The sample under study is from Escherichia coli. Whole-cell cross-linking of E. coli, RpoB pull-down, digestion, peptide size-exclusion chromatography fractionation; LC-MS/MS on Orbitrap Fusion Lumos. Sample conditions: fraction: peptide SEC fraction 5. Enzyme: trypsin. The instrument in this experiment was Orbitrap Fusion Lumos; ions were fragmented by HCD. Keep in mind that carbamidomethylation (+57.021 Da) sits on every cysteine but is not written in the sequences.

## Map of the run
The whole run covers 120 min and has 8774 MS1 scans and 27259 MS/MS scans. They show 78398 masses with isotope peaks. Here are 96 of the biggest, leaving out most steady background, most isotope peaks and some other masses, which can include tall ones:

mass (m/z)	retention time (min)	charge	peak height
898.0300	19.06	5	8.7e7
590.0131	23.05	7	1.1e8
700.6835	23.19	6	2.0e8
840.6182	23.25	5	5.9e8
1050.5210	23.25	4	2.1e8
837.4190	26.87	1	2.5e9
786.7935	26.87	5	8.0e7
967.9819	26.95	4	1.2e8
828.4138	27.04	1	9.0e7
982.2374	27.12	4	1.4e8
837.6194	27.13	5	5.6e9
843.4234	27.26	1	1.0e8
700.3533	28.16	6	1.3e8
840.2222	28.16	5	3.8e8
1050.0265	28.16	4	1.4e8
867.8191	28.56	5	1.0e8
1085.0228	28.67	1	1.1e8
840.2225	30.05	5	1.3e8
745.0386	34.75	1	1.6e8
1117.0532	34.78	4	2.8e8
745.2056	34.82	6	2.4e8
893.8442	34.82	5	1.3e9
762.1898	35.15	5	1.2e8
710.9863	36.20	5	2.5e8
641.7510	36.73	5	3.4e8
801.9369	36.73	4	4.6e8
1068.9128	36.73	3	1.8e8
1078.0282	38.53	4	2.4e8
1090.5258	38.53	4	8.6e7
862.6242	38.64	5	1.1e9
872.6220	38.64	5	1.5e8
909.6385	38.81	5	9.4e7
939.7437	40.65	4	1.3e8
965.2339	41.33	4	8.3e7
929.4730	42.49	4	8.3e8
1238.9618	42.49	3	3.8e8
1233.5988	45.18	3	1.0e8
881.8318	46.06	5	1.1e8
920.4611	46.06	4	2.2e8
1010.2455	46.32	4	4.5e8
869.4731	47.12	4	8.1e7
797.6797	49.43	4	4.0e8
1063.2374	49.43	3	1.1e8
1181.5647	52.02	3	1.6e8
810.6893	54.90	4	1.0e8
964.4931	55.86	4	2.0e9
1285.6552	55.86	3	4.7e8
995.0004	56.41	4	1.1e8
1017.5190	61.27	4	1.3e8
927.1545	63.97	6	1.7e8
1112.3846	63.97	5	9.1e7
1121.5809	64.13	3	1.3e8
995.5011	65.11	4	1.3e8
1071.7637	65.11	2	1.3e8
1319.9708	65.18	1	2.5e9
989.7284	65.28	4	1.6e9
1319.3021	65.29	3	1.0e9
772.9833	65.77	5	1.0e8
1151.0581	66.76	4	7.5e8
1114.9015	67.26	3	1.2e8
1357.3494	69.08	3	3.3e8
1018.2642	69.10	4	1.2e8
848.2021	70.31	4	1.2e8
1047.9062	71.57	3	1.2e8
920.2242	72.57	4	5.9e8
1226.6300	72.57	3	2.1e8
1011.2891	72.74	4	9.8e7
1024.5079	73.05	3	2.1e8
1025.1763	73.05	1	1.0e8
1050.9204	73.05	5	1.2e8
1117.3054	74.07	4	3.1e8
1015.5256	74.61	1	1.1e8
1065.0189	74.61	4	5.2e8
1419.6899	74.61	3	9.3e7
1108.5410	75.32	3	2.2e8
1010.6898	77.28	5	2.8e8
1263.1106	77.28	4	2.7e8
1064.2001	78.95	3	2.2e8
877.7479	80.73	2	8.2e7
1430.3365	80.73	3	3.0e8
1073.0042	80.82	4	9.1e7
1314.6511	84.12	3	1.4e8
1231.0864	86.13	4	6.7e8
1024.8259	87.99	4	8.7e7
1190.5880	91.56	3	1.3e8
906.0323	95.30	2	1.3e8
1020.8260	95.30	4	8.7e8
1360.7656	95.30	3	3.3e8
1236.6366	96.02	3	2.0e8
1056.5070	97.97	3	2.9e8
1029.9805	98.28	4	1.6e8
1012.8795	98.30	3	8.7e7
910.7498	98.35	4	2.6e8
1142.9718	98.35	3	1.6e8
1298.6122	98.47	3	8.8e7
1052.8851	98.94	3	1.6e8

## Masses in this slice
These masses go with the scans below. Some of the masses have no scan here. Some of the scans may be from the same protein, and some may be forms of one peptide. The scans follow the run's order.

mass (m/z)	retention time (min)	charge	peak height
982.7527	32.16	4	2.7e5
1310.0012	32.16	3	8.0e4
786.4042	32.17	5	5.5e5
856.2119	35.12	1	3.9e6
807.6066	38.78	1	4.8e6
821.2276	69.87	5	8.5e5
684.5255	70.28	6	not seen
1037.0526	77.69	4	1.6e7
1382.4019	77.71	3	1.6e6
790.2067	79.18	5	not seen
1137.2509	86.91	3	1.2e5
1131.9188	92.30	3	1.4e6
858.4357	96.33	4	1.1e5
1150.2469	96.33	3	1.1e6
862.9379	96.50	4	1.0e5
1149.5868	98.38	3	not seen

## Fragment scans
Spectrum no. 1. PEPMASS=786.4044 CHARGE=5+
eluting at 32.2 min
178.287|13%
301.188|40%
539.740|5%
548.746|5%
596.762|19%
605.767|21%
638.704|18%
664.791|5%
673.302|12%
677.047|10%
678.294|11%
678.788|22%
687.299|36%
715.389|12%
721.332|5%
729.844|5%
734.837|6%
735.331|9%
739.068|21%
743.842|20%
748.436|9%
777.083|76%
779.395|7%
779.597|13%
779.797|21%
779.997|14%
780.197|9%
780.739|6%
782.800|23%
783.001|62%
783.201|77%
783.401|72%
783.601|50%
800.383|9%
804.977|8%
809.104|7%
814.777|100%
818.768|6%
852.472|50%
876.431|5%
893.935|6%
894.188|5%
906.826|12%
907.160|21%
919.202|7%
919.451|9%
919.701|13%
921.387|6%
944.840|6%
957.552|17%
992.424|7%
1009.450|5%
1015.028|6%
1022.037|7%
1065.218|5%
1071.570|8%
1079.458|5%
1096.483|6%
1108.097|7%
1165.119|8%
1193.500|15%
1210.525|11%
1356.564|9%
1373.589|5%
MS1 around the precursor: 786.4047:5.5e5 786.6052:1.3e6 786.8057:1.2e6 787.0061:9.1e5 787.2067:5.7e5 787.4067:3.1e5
Ion assignments: y3 at 301.19; b10-H2O 2+ at 539.74; b10 2+ at 548.75; b11-H2O 2+ at 596.76; b11 2+ at 605.77; y19 3+ at 638.70; y20 3+ at 677.05; b12-H2O 2+ at 678.29; b12-NH3 2+ at 678.79; b12 2+ at 687.30; y21 3+ at 715.39; b13-H2O 2+ at 734.84; b13-NH3 2+ at 735.33; y22 3+ at 739.07; b13 2+ at 743.84; y15 2+ at 748.44; y23 3+ at 777.08; prec-H2O 5+ at 782.80; prec-NH3 5+ at 783.00; prec-NH3 5+ isotope at 783.20; prec-NH3 5+ 2nd isotope at 783.40; prec-NH3 5+ 3rd isotope at 783.60; b14 2+ at 800.38; y16 2+ at 804.98; y24 3+ at 814.78; y25 3+ at 852.47; y26 3+ at 906.83; y26 3+ isotope at 907.16; b8-NH3 at 921.39; y27 3+ at 944.84; y19 2+ at 957.55; b9-NH3 at 992.42; b9 at 1009.45; b10-NH3 at 1079.46; b10 at 1096.48; y22 2+ at 1108.10; y23 2+ at 1165.12; b11-NH3 at 1193.50; b11 at 1210.53; b12-NH3 at 1356.56; b12 at 1373.59
ID: QGQWHVSDASNYLLNADDPAHIALRPSATSLAQVPGK 0.90

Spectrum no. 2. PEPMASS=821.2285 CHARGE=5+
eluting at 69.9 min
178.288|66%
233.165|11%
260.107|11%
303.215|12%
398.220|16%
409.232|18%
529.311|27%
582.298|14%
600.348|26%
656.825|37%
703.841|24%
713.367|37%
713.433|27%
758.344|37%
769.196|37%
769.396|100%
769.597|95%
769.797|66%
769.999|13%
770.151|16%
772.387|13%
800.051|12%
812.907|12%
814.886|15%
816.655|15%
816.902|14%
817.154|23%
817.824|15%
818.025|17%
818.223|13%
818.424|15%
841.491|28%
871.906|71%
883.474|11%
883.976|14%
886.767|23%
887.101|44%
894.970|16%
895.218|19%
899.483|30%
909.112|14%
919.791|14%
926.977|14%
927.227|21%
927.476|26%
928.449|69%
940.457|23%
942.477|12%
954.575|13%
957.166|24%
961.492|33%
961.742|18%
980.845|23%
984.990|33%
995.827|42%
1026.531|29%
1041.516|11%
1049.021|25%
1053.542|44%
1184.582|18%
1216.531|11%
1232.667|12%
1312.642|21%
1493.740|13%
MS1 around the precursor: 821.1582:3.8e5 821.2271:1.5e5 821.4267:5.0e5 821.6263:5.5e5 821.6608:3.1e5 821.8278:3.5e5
Ion assignments: a2 at 233.17; y2 at 303.22; b3 at 398.22; y4 at 529.31; b10 2+ at 582.30; y5 at 600.35; b13 2+ at 703.84; y6 at 713.43; y34 5+ at 769.20; y34 5+ isotope at 769.40; y34 5+ 2nd isotope at 769.60; y34 5+ 3rd isotope at 769.80; b21 3+ at 772.39; prec-NH3 5+ at 817.82; prec-NH3 5+ isotope at 818.03; prec-NH3 5+ 2nd isotope at 818.22; prec-NH3 5+ 3rd isotope at 818.42; y7 at 841.49; b24 3+ at 886.77; b24 3+ isotope at 887.10; y23 3+ at 899.48; b25 3+ at 919.79; y8 at 954.58; b27 3+ at 995.83; b9 at 1026.53; y10 at 1232.67
ID: FLHEASEIVHAGDPDREGQLLVDEVLDYLQLAPEKR 0.90
Looks chimeric with: SLIAGHMTEIMQLLNLDLADDSLM(ox)ETPHR/4 at m/z 820.91, with y3 at 409.23; b9 at 940.46; b10 at 1053.54; b11 at 1184.58; y10 at 1216.53; b12 at 1312.64

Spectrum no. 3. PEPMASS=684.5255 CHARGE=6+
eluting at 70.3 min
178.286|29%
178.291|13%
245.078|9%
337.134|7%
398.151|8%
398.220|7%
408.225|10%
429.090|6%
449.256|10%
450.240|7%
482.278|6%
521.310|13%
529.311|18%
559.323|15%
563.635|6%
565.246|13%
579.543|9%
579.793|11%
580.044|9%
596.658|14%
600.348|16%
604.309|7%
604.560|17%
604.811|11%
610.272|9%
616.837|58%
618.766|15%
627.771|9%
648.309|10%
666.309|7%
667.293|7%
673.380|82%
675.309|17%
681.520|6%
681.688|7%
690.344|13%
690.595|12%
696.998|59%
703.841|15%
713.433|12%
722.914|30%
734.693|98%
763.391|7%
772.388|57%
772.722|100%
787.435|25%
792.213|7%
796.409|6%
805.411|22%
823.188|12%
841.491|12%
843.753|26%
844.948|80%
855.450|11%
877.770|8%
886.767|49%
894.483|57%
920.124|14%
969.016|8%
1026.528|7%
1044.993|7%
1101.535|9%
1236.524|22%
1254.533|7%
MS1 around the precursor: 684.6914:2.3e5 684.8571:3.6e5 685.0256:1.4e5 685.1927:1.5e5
Same neutral mass as scan 2, at another charge and at about the same time. Recurring here: that scan's b9, b13 2+, b21 3+, b24 3+, y4, y5, y6 and y7.
Ion assignments: internal DE at 245.08; b3 at 398.22; y11 3+ at 449.26; y12 3+ at 482.28; y4 at 529.31; y9 2+ at 559.32; y14 3+ at 563.64; y15 3+ at 596.66; y5 at 600.35; y10 2+ at 616.84; y11 2+ at 673.38; prec-H2O 6+ at 681.52; prec-NH3 6+ at 681.69; b19 3+ at 697.00; b13 2+ at 703.84; y6 at 713.43; y12 2+ at 722.91; b20 3+ at 734.69; b21 3+ at 772.39; b21 3+ isotope at 772.72; y13 2+ at 787.44; b22 3+ at 805.41; y7 at 841.49; b23 3+ at 843.75; y14 2+ at 844.95; b24 3+ at 886.77; y15 2+ at 894.48; b9 at 1026.53; b19 2+ at 1044.99; b20 2+ at 1101.54
ID: FLHEASEIVHAGDPDREGQLLVDEVLDYLQLAPEKR 0.90

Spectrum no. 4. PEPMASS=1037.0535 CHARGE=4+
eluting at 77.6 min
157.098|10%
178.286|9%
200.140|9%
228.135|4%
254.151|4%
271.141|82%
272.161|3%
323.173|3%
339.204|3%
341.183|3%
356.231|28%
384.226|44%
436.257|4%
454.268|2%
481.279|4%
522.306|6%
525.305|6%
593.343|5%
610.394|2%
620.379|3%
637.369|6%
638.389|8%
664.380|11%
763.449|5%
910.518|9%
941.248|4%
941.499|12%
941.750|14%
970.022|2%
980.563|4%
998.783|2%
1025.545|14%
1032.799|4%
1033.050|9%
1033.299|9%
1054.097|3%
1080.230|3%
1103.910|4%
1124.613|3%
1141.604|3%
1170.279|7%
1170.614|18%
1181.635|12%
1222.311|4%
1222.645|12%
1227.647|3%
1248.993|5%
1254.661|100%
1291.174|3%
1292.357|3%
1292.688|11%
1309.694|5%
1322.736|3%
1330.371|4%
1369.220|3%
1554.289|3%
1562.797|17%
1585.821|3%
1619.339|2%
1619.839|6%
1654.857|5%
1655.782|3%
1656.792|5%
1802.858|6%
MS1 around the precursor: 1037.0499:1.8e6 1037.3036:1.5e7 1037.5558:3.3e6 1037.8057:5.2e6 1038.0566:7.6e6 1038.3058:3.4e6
Ion assignments: b2 at 157.10; internal NL-CO at 200.14; internal NL at 228.14; internal PGV at 254.15; b3 at 271.14; internal SIA at 272.16; internal PGVS at 341.18; a4 at 356.23; b4 at 384.23; internal PGVSI at 454.27; b5 at 481.28; y4 at 522.31; internal PGVSIA at 525.31; y5 at 593.34; b7 at 637.37; y6 at 664.38; y7 at 763.45; y8 at 910.52; y9 at 1025.55; prec-NH3 4+ at 1032.80; prec-NH3 4+ isotope at 1033.05; prec-NH3 4+ 2nd isotope at 1033.30; y10 at 1124.61; y32 3+ at 1170.28; y32 3+ isotope at 1170.61; y11 at 1181.64; y34 3+ at 1222.31; y34 3+ isotope at 1222.65; y35 3+ at 1254.66; y36 3+ at 1292.36; y36 3+ isotope at 1292.69; y12 at 1309.69; y37 3+ at 1330.37; y28-NH3 2+ at 1554.29; y28 2+ at 1562.80; y29 2+ at 1619.34; y29 2+ isotope at 1619.84; y30 2+ at 1654.86; y15 at 1655.78; y15 isotope at 1656.79; y16 at 1802.86
ID: GVNLPGVSIALPALAEKDKQDLIFGCEQGVDFVAASFIR 0.99

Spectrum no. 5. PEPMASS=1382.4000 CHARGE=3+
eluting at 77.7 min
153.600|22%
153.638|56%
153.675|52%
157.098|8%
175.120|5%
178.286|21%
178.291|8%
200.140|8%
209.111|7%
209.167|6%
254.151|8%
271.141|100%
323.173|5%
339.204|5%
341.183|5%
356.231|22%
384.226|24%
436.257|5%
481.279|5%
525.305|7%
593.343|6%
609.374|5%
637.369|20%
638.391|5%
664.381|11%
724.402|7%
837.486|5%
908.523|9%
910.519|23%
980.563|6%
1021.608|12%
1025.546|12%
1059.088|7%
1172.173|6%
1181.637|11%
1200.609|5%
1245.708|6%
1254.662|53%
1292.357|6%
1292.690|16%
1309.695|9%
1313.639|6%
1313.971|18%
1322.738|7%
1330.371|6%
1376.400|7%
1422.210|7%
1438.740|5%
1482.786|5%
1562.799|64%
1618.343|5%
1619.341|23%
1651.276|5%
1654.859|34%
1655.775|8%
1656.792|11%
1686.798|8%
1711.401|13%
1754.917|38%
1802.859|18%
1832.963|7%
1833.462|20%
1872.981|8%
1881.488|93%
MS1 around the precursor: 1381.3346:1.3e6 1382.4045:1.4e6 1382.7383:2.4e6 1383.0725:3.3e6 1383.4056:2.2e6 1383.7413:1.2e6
The same neutral mass as scan 4, in a different charge state and at about the same time. The peaks in common include that scan's y11, y12, y16, y28 2+, y29 2+, y30 2+, y36 3+ and y37 3+.
Ion assignments: b2 at 157.10; y1 at 175.12; internal PGV at 254.15; b3 at 271.14; internal PGVS at 341.18; a4 at 356.23; b4 at 384.23; b5 at 481.28; internal PGVSIA at 525.31; y5 at 593.34; a7 at 609.37; b7 at 637.37; y6 at 664.38; b8 at 724.40; b9 at 837.49; b10 at 908.52; y8 at 910.52; b11 at 1021.61; y9 at 1025.55; b21 2+ at 1059.09; b23 2+ at 1172.17; y11 at 1181.64; y21 2+ at 1200.61; b24 2+ at 1245.71; y36 3+ at 1292.36; y36 3+ isotope at 1292.69; y12 at 1309.70; y37 3+ at 1330.37; prec-H2O 3+ at 1376.40; y25 2+ at 1422.21; y13 at 1438.74; b28 2+ at 1482.79; y28 2+ at 1562.80; b31 2+ at 1618.34; y29 2+ at 1619.34; y30 2+ at 1654.86; y31 2+ at 1711.40; y32 2+ at 1754.92; y16 at 1802.86; y34 2+ at 1832.96; y34 2+ isotope at 1833.46; y35-NH3 2+ at 1872.98; y35 2+ at 1881.49
ID: GVNLPGVSIALPALAEKDKQDLIFGCEQGVDFVAASFIR 0.99

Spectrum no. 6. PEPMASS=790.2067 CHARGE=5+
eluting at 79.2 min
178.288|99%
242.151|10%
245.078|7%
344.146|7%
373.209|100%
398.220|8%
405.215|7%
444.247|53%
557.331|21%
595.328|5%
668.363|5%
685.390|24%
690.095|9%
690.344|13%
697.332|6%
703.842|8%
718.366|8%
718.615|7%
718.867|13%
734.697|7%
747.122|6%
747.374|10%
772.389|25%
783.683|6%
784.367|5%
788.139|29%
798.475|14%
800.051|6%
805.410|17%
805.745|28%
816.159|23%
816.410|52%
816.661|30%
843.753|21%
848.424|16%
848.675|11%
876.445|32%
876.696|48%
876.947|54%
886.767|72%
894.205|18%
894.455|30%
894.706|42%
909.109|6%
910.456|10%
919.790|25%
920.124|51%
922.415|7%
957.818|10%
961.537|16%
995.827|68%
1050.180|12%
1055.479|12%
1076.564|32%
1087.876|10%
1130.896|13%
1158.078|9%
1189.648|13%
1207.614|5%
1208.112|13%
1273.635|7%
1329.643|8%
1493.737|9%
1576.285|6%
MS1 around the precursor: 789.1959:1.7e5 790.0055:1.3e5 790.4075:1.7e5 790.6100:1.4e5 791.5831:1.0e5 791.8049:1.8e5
Ion assignments: internal QL at 242.15; internal DE at 245.08; internal VDE at 344.15; y3 at 373.21; b3 at 398.22; internal YLQ at 405.22; y4 at 444.25; y5 at 557.33; y10 2+ at 595.33; y6-NH3 at 668.36; y6 at 685.39; b13 2+ at 703.84; b20 3+ at 734.70; b21 3+ at 772.39; y7 at 798.48; b22 3+ at 805.41; b22 3+ isotope at 805.75; b23 3+ at 843.75; b24 3+ at 886.77; b25 3+ at 919.79; b25 3+ isotope at 920.12; y8 at 961.54; b27 3+ at 995.83; b28 3+ at 1050.18; y9 at 1076.56; b29 3+ at 1087.88; b21 2+ at 1158.08; y10 at 1189.65; b22 2+ at 1207.61; b22 2+ isotope at 1208.11; b12-H2O at 1273.64; b24 2+ at 1329.64
ID: FLHEASEIVHAGDPDREGQLLVDEVLDYLQLAPEK as its M+1 isotope 0.90

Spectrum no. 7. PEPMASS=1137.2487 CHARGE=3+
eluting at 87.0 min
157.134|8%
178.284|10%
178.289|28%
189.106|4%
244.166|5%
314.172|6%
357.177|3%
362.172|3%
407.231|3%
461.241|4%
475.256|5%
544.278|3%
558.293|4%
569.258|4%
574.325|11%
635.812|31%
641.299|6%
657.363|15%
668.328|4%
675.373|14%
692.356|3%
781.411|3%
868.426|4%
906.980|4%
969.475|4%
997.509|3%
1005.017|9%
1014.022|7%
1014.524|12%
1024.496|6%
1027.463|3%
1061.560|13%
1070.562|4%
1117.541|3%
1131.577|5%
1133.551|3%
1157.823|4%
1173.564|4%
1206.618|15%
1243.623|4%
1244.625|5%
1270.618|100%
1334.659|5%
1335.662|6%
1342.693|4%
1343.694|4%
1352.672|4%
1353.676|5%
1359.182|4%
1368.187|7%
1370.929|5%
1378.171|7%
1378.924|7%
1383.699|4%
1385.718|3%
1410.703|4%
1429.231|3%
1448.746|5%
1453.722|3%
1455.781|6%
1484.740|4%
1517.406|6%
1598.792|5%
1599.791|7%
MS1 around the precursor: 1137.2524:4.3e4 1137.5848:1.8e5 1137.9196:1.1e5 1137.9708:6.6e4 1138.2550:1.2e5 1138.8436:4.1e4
Ion assignments: y2 at 244.17; b3 at 314.17; internal INE at 357.18; internal DVF at 362.17; y3 at 407.23; b4 at 461.24; internal DVFL at 475.26; internal PENEV at 569.26; b5 at 574.33; y11 2+ at 635.81; y5 at 641.30; b6-H2O at 657.36; internal PENEVV at 668.33; b6 at 675.37; y12 2+ at 692.36; y7 at 868.43; y8 at 969.48; b9-H2O at 997.51; prec-NH3 3+ at 1131.58; y10 at 1173.56; y11-CH4SO at 1206.62; b11 at 1243.62; b11 isotope at 1244.63; y11 at 1270.62; b12 at 1342.69; b12 isotope at 1343.69; y24-H2O 2+ at 1359.18; y24 2+ at 1368.19; y12 at 1383.70; b13 at 1455.78; y13 at 1484.74; y14 at 1598.79; y14 isotope at 1599.79
ID: VDVFLTPENEVVINEINTLPGFTNISM(ox)YPK 0.99

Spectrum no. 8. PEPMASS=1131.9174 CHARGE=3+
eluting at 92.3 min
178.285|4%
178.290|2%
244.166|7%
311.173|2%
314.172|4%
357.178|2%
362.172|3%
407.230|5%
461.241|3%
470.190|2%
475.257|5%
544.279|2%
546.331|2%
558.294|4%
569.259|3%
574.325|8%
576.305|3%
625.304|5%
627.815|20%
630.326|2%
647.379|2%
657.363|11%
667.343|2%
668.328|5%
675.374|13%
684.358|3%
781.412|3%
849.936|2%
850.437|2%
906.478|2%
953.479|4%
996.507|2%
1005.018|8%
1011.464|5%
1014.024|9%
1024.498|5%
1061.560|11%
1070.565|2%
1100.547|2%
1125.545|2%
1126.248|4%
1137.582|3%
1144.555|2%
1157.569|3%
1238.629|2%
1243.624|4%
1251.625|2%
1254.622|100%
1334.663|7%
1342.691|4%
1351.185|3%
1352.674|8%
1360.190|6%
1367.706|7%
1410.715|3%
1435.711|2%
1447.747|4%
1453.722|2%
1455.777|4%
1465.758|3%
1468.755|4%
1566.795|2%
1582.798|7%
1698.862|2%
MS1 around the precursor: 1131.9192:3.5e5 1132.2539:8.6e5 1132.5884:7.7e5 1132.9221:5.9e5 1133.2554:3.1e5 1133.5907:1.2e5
Relative to scan 7, this peptide measures about 15.99 Da lighter. Recurring here: that scan's b4, b5, b6, b11, b12, b13, y2 and y3. Moved by the same mass, divided by the ion's charge: that scan's y5 to 625.30, y8 to 953.48, y10 to 1157.57, y11 to 1254.62, y11 2+ to 627.82.
Ion assignments: y2 at 244.17; b3 at 314.17; internal INE at 357.18; internal DVF at 362.17; y3 at 407.23; b4 at 461.24; internal PENE at 470.19; internal DVFL at 475.26; a5 at 546.33; internal PENEV at 569.26; b5 at 574.33; y5 at 625.30; y11 2+ at 627.82; internal PGFTNI at 630.33; a6 at 647.38; b6-H2O at 657.36; internal PENEVV at 668.33; b6 at 675.37; y12 2+ at 684.36; y8 at 953.48; y9 at 1100.55; prec-NH3 3+ at 1126.25; b10 at 1144.56; y10 at 1157.57; y22-NH3 2+ at 1238.63; b11 at 1243.62; y11 at 1254.62; b12 at 1342.69; y24-H2O 2+ at 1351.19; y24 2+ at 1360.19; y12 at 1367.71; y25 2+ at 1410.72; b13 at 1455.78; y13 at 1468.76; y14 at 1582.80; b15 at 1698.86
ID: VDVFLTPENEVVINEINTLPGFTNISMYPK 0.99

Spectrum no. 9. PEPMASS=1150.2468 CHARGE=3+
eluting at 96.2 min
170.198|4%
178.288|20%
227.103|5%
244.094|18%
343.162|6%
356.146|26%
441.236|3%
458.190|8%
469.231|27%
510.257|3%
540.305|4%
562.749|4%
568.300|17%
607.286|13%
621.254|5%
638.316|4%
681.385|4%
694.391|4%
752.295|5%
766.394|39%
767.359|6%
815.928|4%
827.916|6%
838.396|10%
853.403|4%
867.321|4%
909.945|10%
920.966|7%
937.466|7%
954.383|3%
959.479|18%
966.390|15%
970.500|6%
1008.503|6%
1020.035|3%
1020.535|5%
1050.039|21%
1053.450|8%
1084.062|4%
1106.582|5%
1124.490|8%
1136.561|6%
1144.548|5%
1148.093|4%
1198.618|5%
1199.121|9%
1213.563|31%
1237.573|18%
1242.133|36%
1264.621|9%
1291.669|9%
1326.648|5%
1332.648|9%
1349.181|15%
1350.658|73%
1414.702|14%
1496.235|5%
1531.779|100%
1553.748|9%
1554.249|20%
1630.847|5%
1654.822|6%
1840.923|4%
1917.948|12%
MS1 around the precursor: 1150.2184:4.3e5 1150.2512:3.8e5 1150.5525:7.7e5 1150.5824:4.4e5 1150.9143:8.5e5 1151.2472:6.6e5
Ion assignments: internal PE at 227.10; internal PEE at 356.15; y8 2+ at 469.23; y4 at 510.26; internal PEELV at 568.30; y5 at 638.32; y14 2+ at 766.39; y6 at 767.36; y15 2+ at 815.93; y7 at 838.40; y8 at 937.47; b10 at 954.38; y9 at 1008.50; y19 2+ at 1050.04; b11 at 1053.45; y20 2+ at 1106.58; b12 at 1124.49; y10 at 1136.56; b13 at 1237.57; y11 at 1264.62; b14-H2O at 1332.65; b14 at 1350.66; y14 at 1531.78; y15 at 1630.85; b19 at 1917.95
ID: M(ox)TGGGFGGCIVALIPEELVPAVQQAVAEQYEAK 0.90
Looks chimeric with: DQVDYMDVSTQQVVSVGASLIPFLEHDDANR/3 at m/z 1150.22, with b2 at 244.09; b3 at 343.16; b4 at 458.19; b5 at 621.25; b6 at 752.30; b7 at 867.32; b8 at 966.39; y10 at 1213.56; y11 at 1326.65; y15 at 1654.82; y17 at 1840.92

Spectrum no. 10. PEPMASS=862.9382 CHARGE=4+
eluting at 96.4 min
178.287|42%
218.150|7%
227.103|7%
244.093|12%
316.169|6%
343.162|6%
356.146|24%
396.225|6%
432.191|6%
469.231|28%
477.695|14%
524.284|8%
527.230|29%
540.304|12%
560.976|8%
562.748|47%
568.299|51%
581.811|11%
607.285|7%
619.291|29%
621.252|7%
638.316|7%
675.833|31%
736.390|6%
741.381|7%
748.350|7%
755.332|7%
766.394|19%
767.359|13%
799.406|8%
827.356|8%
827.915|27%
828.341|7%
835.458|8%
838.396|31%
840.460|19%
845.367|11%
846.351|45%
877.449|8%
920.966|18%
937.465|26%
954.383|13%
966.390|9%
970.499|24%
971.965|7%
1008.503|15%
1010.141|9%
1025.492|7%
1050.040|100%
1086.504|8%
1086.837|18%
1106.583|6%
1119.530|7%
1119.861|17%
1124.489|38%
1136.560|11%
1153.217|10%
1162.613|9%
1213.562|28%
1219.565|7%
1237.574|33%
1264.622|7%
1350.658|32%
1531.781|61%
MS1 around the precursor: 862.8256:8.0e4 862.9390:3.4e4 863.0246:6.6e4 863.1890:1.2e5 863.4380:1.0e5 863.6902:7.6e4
Same neutral mass as scan 9, in a different charge state and at about the same time. Recurring here: scan 9's y8, y9, y10, y11, y14, y14 2+, y19 2+ and y20 2+.
Ion assignments: y2 at 218.15; internal PEE at 356.15; internal PAVQ at 396.23; internal IPEE at 469.23; internal PAVQQ at 524.28; internal PEELV at 568.30; y5 at 638.32; y14 2+ at 766.39; y6 at 767.36; y7 at 838.40; y8 at 937.47; b10 at 954.38; y9 at 1008.50; y19 2+ at 1050.04; y20 2+ at 1106.58; y10-NH3 at 1119.53; b12 at 1124.49; y10 at 1136.56; b13-H2O at 1219.57; b13 at 1237.57; y11 at 1264.62; b14 at 1350.66; y14 at 1531.78
ID: M(ox)TGGGFGGCIVALIPEELVPAVQQAVAEQYEAK 0.90
Looks chimeric with: DQVDYMDVSTQQVVSVGASLIPFLEHDDANR/4 at m/z 862.92, with b2 at 244.09; b3 at 343.16; b5 at 621.25; b8 at 966.39; y10 at 1213.56

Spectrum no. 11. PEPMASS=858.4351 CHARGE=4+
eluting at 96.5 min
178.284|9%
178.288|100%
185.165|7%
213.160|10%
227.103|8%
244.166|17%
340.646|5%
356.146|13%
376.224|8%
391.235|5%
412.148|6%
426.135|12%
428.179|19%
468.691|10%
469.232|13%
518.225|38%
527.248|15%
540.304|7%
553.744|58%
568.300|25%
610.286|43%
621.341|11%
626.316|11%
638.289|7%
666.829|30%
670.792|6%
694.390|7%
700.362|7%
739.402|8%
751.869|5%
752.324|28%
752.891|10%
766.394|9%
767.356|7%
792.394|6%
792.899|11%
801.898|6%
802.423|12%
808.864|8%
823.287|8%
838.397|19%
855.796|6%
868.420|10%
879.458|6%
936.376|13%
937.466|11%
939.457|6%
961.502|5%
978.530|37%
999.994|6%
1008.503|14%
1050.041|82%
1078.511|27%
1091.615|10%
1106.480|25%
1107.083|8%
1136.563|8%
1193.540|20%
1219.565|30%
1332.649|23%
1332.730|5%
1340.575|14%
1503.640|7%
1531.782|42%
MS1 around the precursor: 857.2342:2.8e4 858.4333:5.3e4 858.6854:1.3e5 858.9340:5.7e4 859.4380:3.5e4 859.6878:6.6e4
Ion assignments: internal PEE at 356.15; y8 2+ at 469.23; internal PEELV at 568.30; y14 2+ at 766.39; y6 at 767.36; b9 at 823.29; y7 at 838.40; b10 at 936.38; y8 at 937.47; y9 at 1008.50; y19 2+ at 1050.04; b12 at 1106.48; y10 at 1136.56; b13 at 1219.57; b14 at 1332.65; y14 at 1531.78
ID: M(ox)T(-h2o)GGGFGGCIVALIPEELVPAVQQAVAEQYEAK 0.35

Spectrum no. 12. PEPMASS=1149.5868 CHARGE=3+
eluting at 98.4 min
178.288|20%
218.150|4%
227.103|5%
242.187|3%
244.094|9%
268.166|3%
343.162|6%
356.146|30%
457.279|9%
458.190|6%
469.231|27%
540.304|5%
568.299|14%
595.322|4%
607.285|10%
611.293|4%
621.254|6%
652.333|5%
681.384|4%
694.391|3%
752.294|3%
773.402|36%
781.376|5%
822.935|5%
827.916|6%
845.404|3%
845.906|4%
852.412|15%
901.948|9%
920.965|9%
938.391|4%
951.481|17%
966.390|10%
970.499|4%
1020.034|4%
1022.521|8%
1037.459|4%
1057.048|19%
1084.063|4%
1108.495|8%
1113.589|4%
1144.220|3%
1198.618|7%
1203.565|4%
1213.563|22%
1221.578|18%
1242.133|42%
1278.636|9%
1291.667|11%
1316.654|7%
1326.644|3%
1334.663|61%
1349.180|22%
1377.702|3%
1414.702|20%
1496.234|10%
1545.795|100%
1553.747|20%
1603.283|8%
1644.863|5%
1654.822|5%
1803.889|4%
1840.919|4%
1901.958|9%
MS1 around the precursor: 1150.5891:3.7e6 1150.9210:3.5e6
Ion assignments: y2 at 218.15; internal PE at 227.10; internal VPA at 268.17; internal PEE at 356.15; internal IPEE at 469.23; internal PEELV at 568.30; internal PAVQQA at 595.32; y5 at 652.33; y14 2+ at 773.40; y6 at 781.38; y15 2+ at 822.94; y7 at 852.41; b10 at 938.39; y8 at 951.48; y9 at 1022.52; b11 at 1037.46; y19 2+ at 1057.05; b12 at 1108.50; y20 2+ at 1113.59; b13-H2O at 1203.57; b13 at 1221.58; y11 at 1278.64; b14-H2O at 1316.65; b14 at 1334.66; y12 at 1377.70; y14 at 1545.80; y15 at 1644.86; b19 at 1901.96
ID: MTGGGFGGCIVALIPEELVPAVQQAVAEQYE(me)AK 0.35

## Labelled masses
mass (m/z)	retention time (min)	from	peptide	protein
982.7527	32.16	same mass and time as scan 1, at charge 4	QGQWHVSDASNYLLNADDPAHIALRPSATSLAQVPGK	ddlA
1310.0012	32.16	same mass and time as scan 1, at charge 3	QGQWHVSDASNYLLNADDPAHIALRPSATSLAQVPGK	ddlA
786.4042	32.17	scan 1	QGQWHVSDASNYLLNADDPAHIALRPSATSLAQVPGK	ddlA
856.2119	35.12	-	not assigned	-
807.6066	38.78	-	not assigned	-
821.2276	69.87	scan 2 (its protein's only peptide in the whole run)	FLHEASEIVHAGDPDREGQLLVDEVLDYLQLAPEKR	topB (rests on one peptide)
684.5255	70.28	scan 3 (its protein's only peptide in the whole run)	FLHEASEIVHAGDPDREGQLLVDEVLDYLQLAPEKR	topB (rests on one peptide)
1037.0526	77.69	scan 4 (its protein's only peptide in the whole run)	GVNLPGVSIALPALAEKDKQDLIFGCEQGVDFVAASFIR	pykF (rests on one peptide)
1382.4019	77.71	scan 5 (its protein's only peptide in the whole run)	GVNLPGVSIALPALAEKDKQDLIFGCEQGVDFVAASFIR	pykF (rests on one peptide)
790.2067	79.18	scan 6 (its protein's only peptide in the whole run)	FLHEASEIVHAGDPDREGQLLVDEVLDYLQLAPEK as its M+1 isotope	topB (rests on one peptide)
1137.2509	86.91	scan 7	VDVFLTPENEVVINEINTLPGFTNISM(ox)YPK	ddlA
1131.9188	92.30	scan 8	VDVFLTPENEVVINEINTLPGFTNISMYPK	ddlA
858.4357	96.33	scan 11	M(ox)T(-h2o)GGGFGGCIVALIPEELVPAVQQAVAEQYEAK (only a guess)	galK, if the peptide is right
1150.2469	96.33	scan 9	M(ox)TGGGFGGCIVALIPEELVPAVQQAVAEQYEAK	galK
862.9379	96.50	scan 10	M(ox)TGGGFGGCIVALIPEELVPAVQQAVAEQYEAK	galK
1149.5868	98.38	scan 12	MTGGGFGGCIVALIPEELVPAVQQAVAEQYE(me)AK (only a guess)	galK, if the peptide is right

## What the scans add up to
- Scans 1, 7 and 8: 2 peptides of D-alanine--D-alanine ligase A (ddlA, P0A6J9). These scans cover residues 46-82 and 301-330 of its 364 residues.
- Scans 2, 3 and 6: 2 peptides of DNA topoisomerase 3 (topB, P14294). These scans cover residues 91-126 of its 653 residues.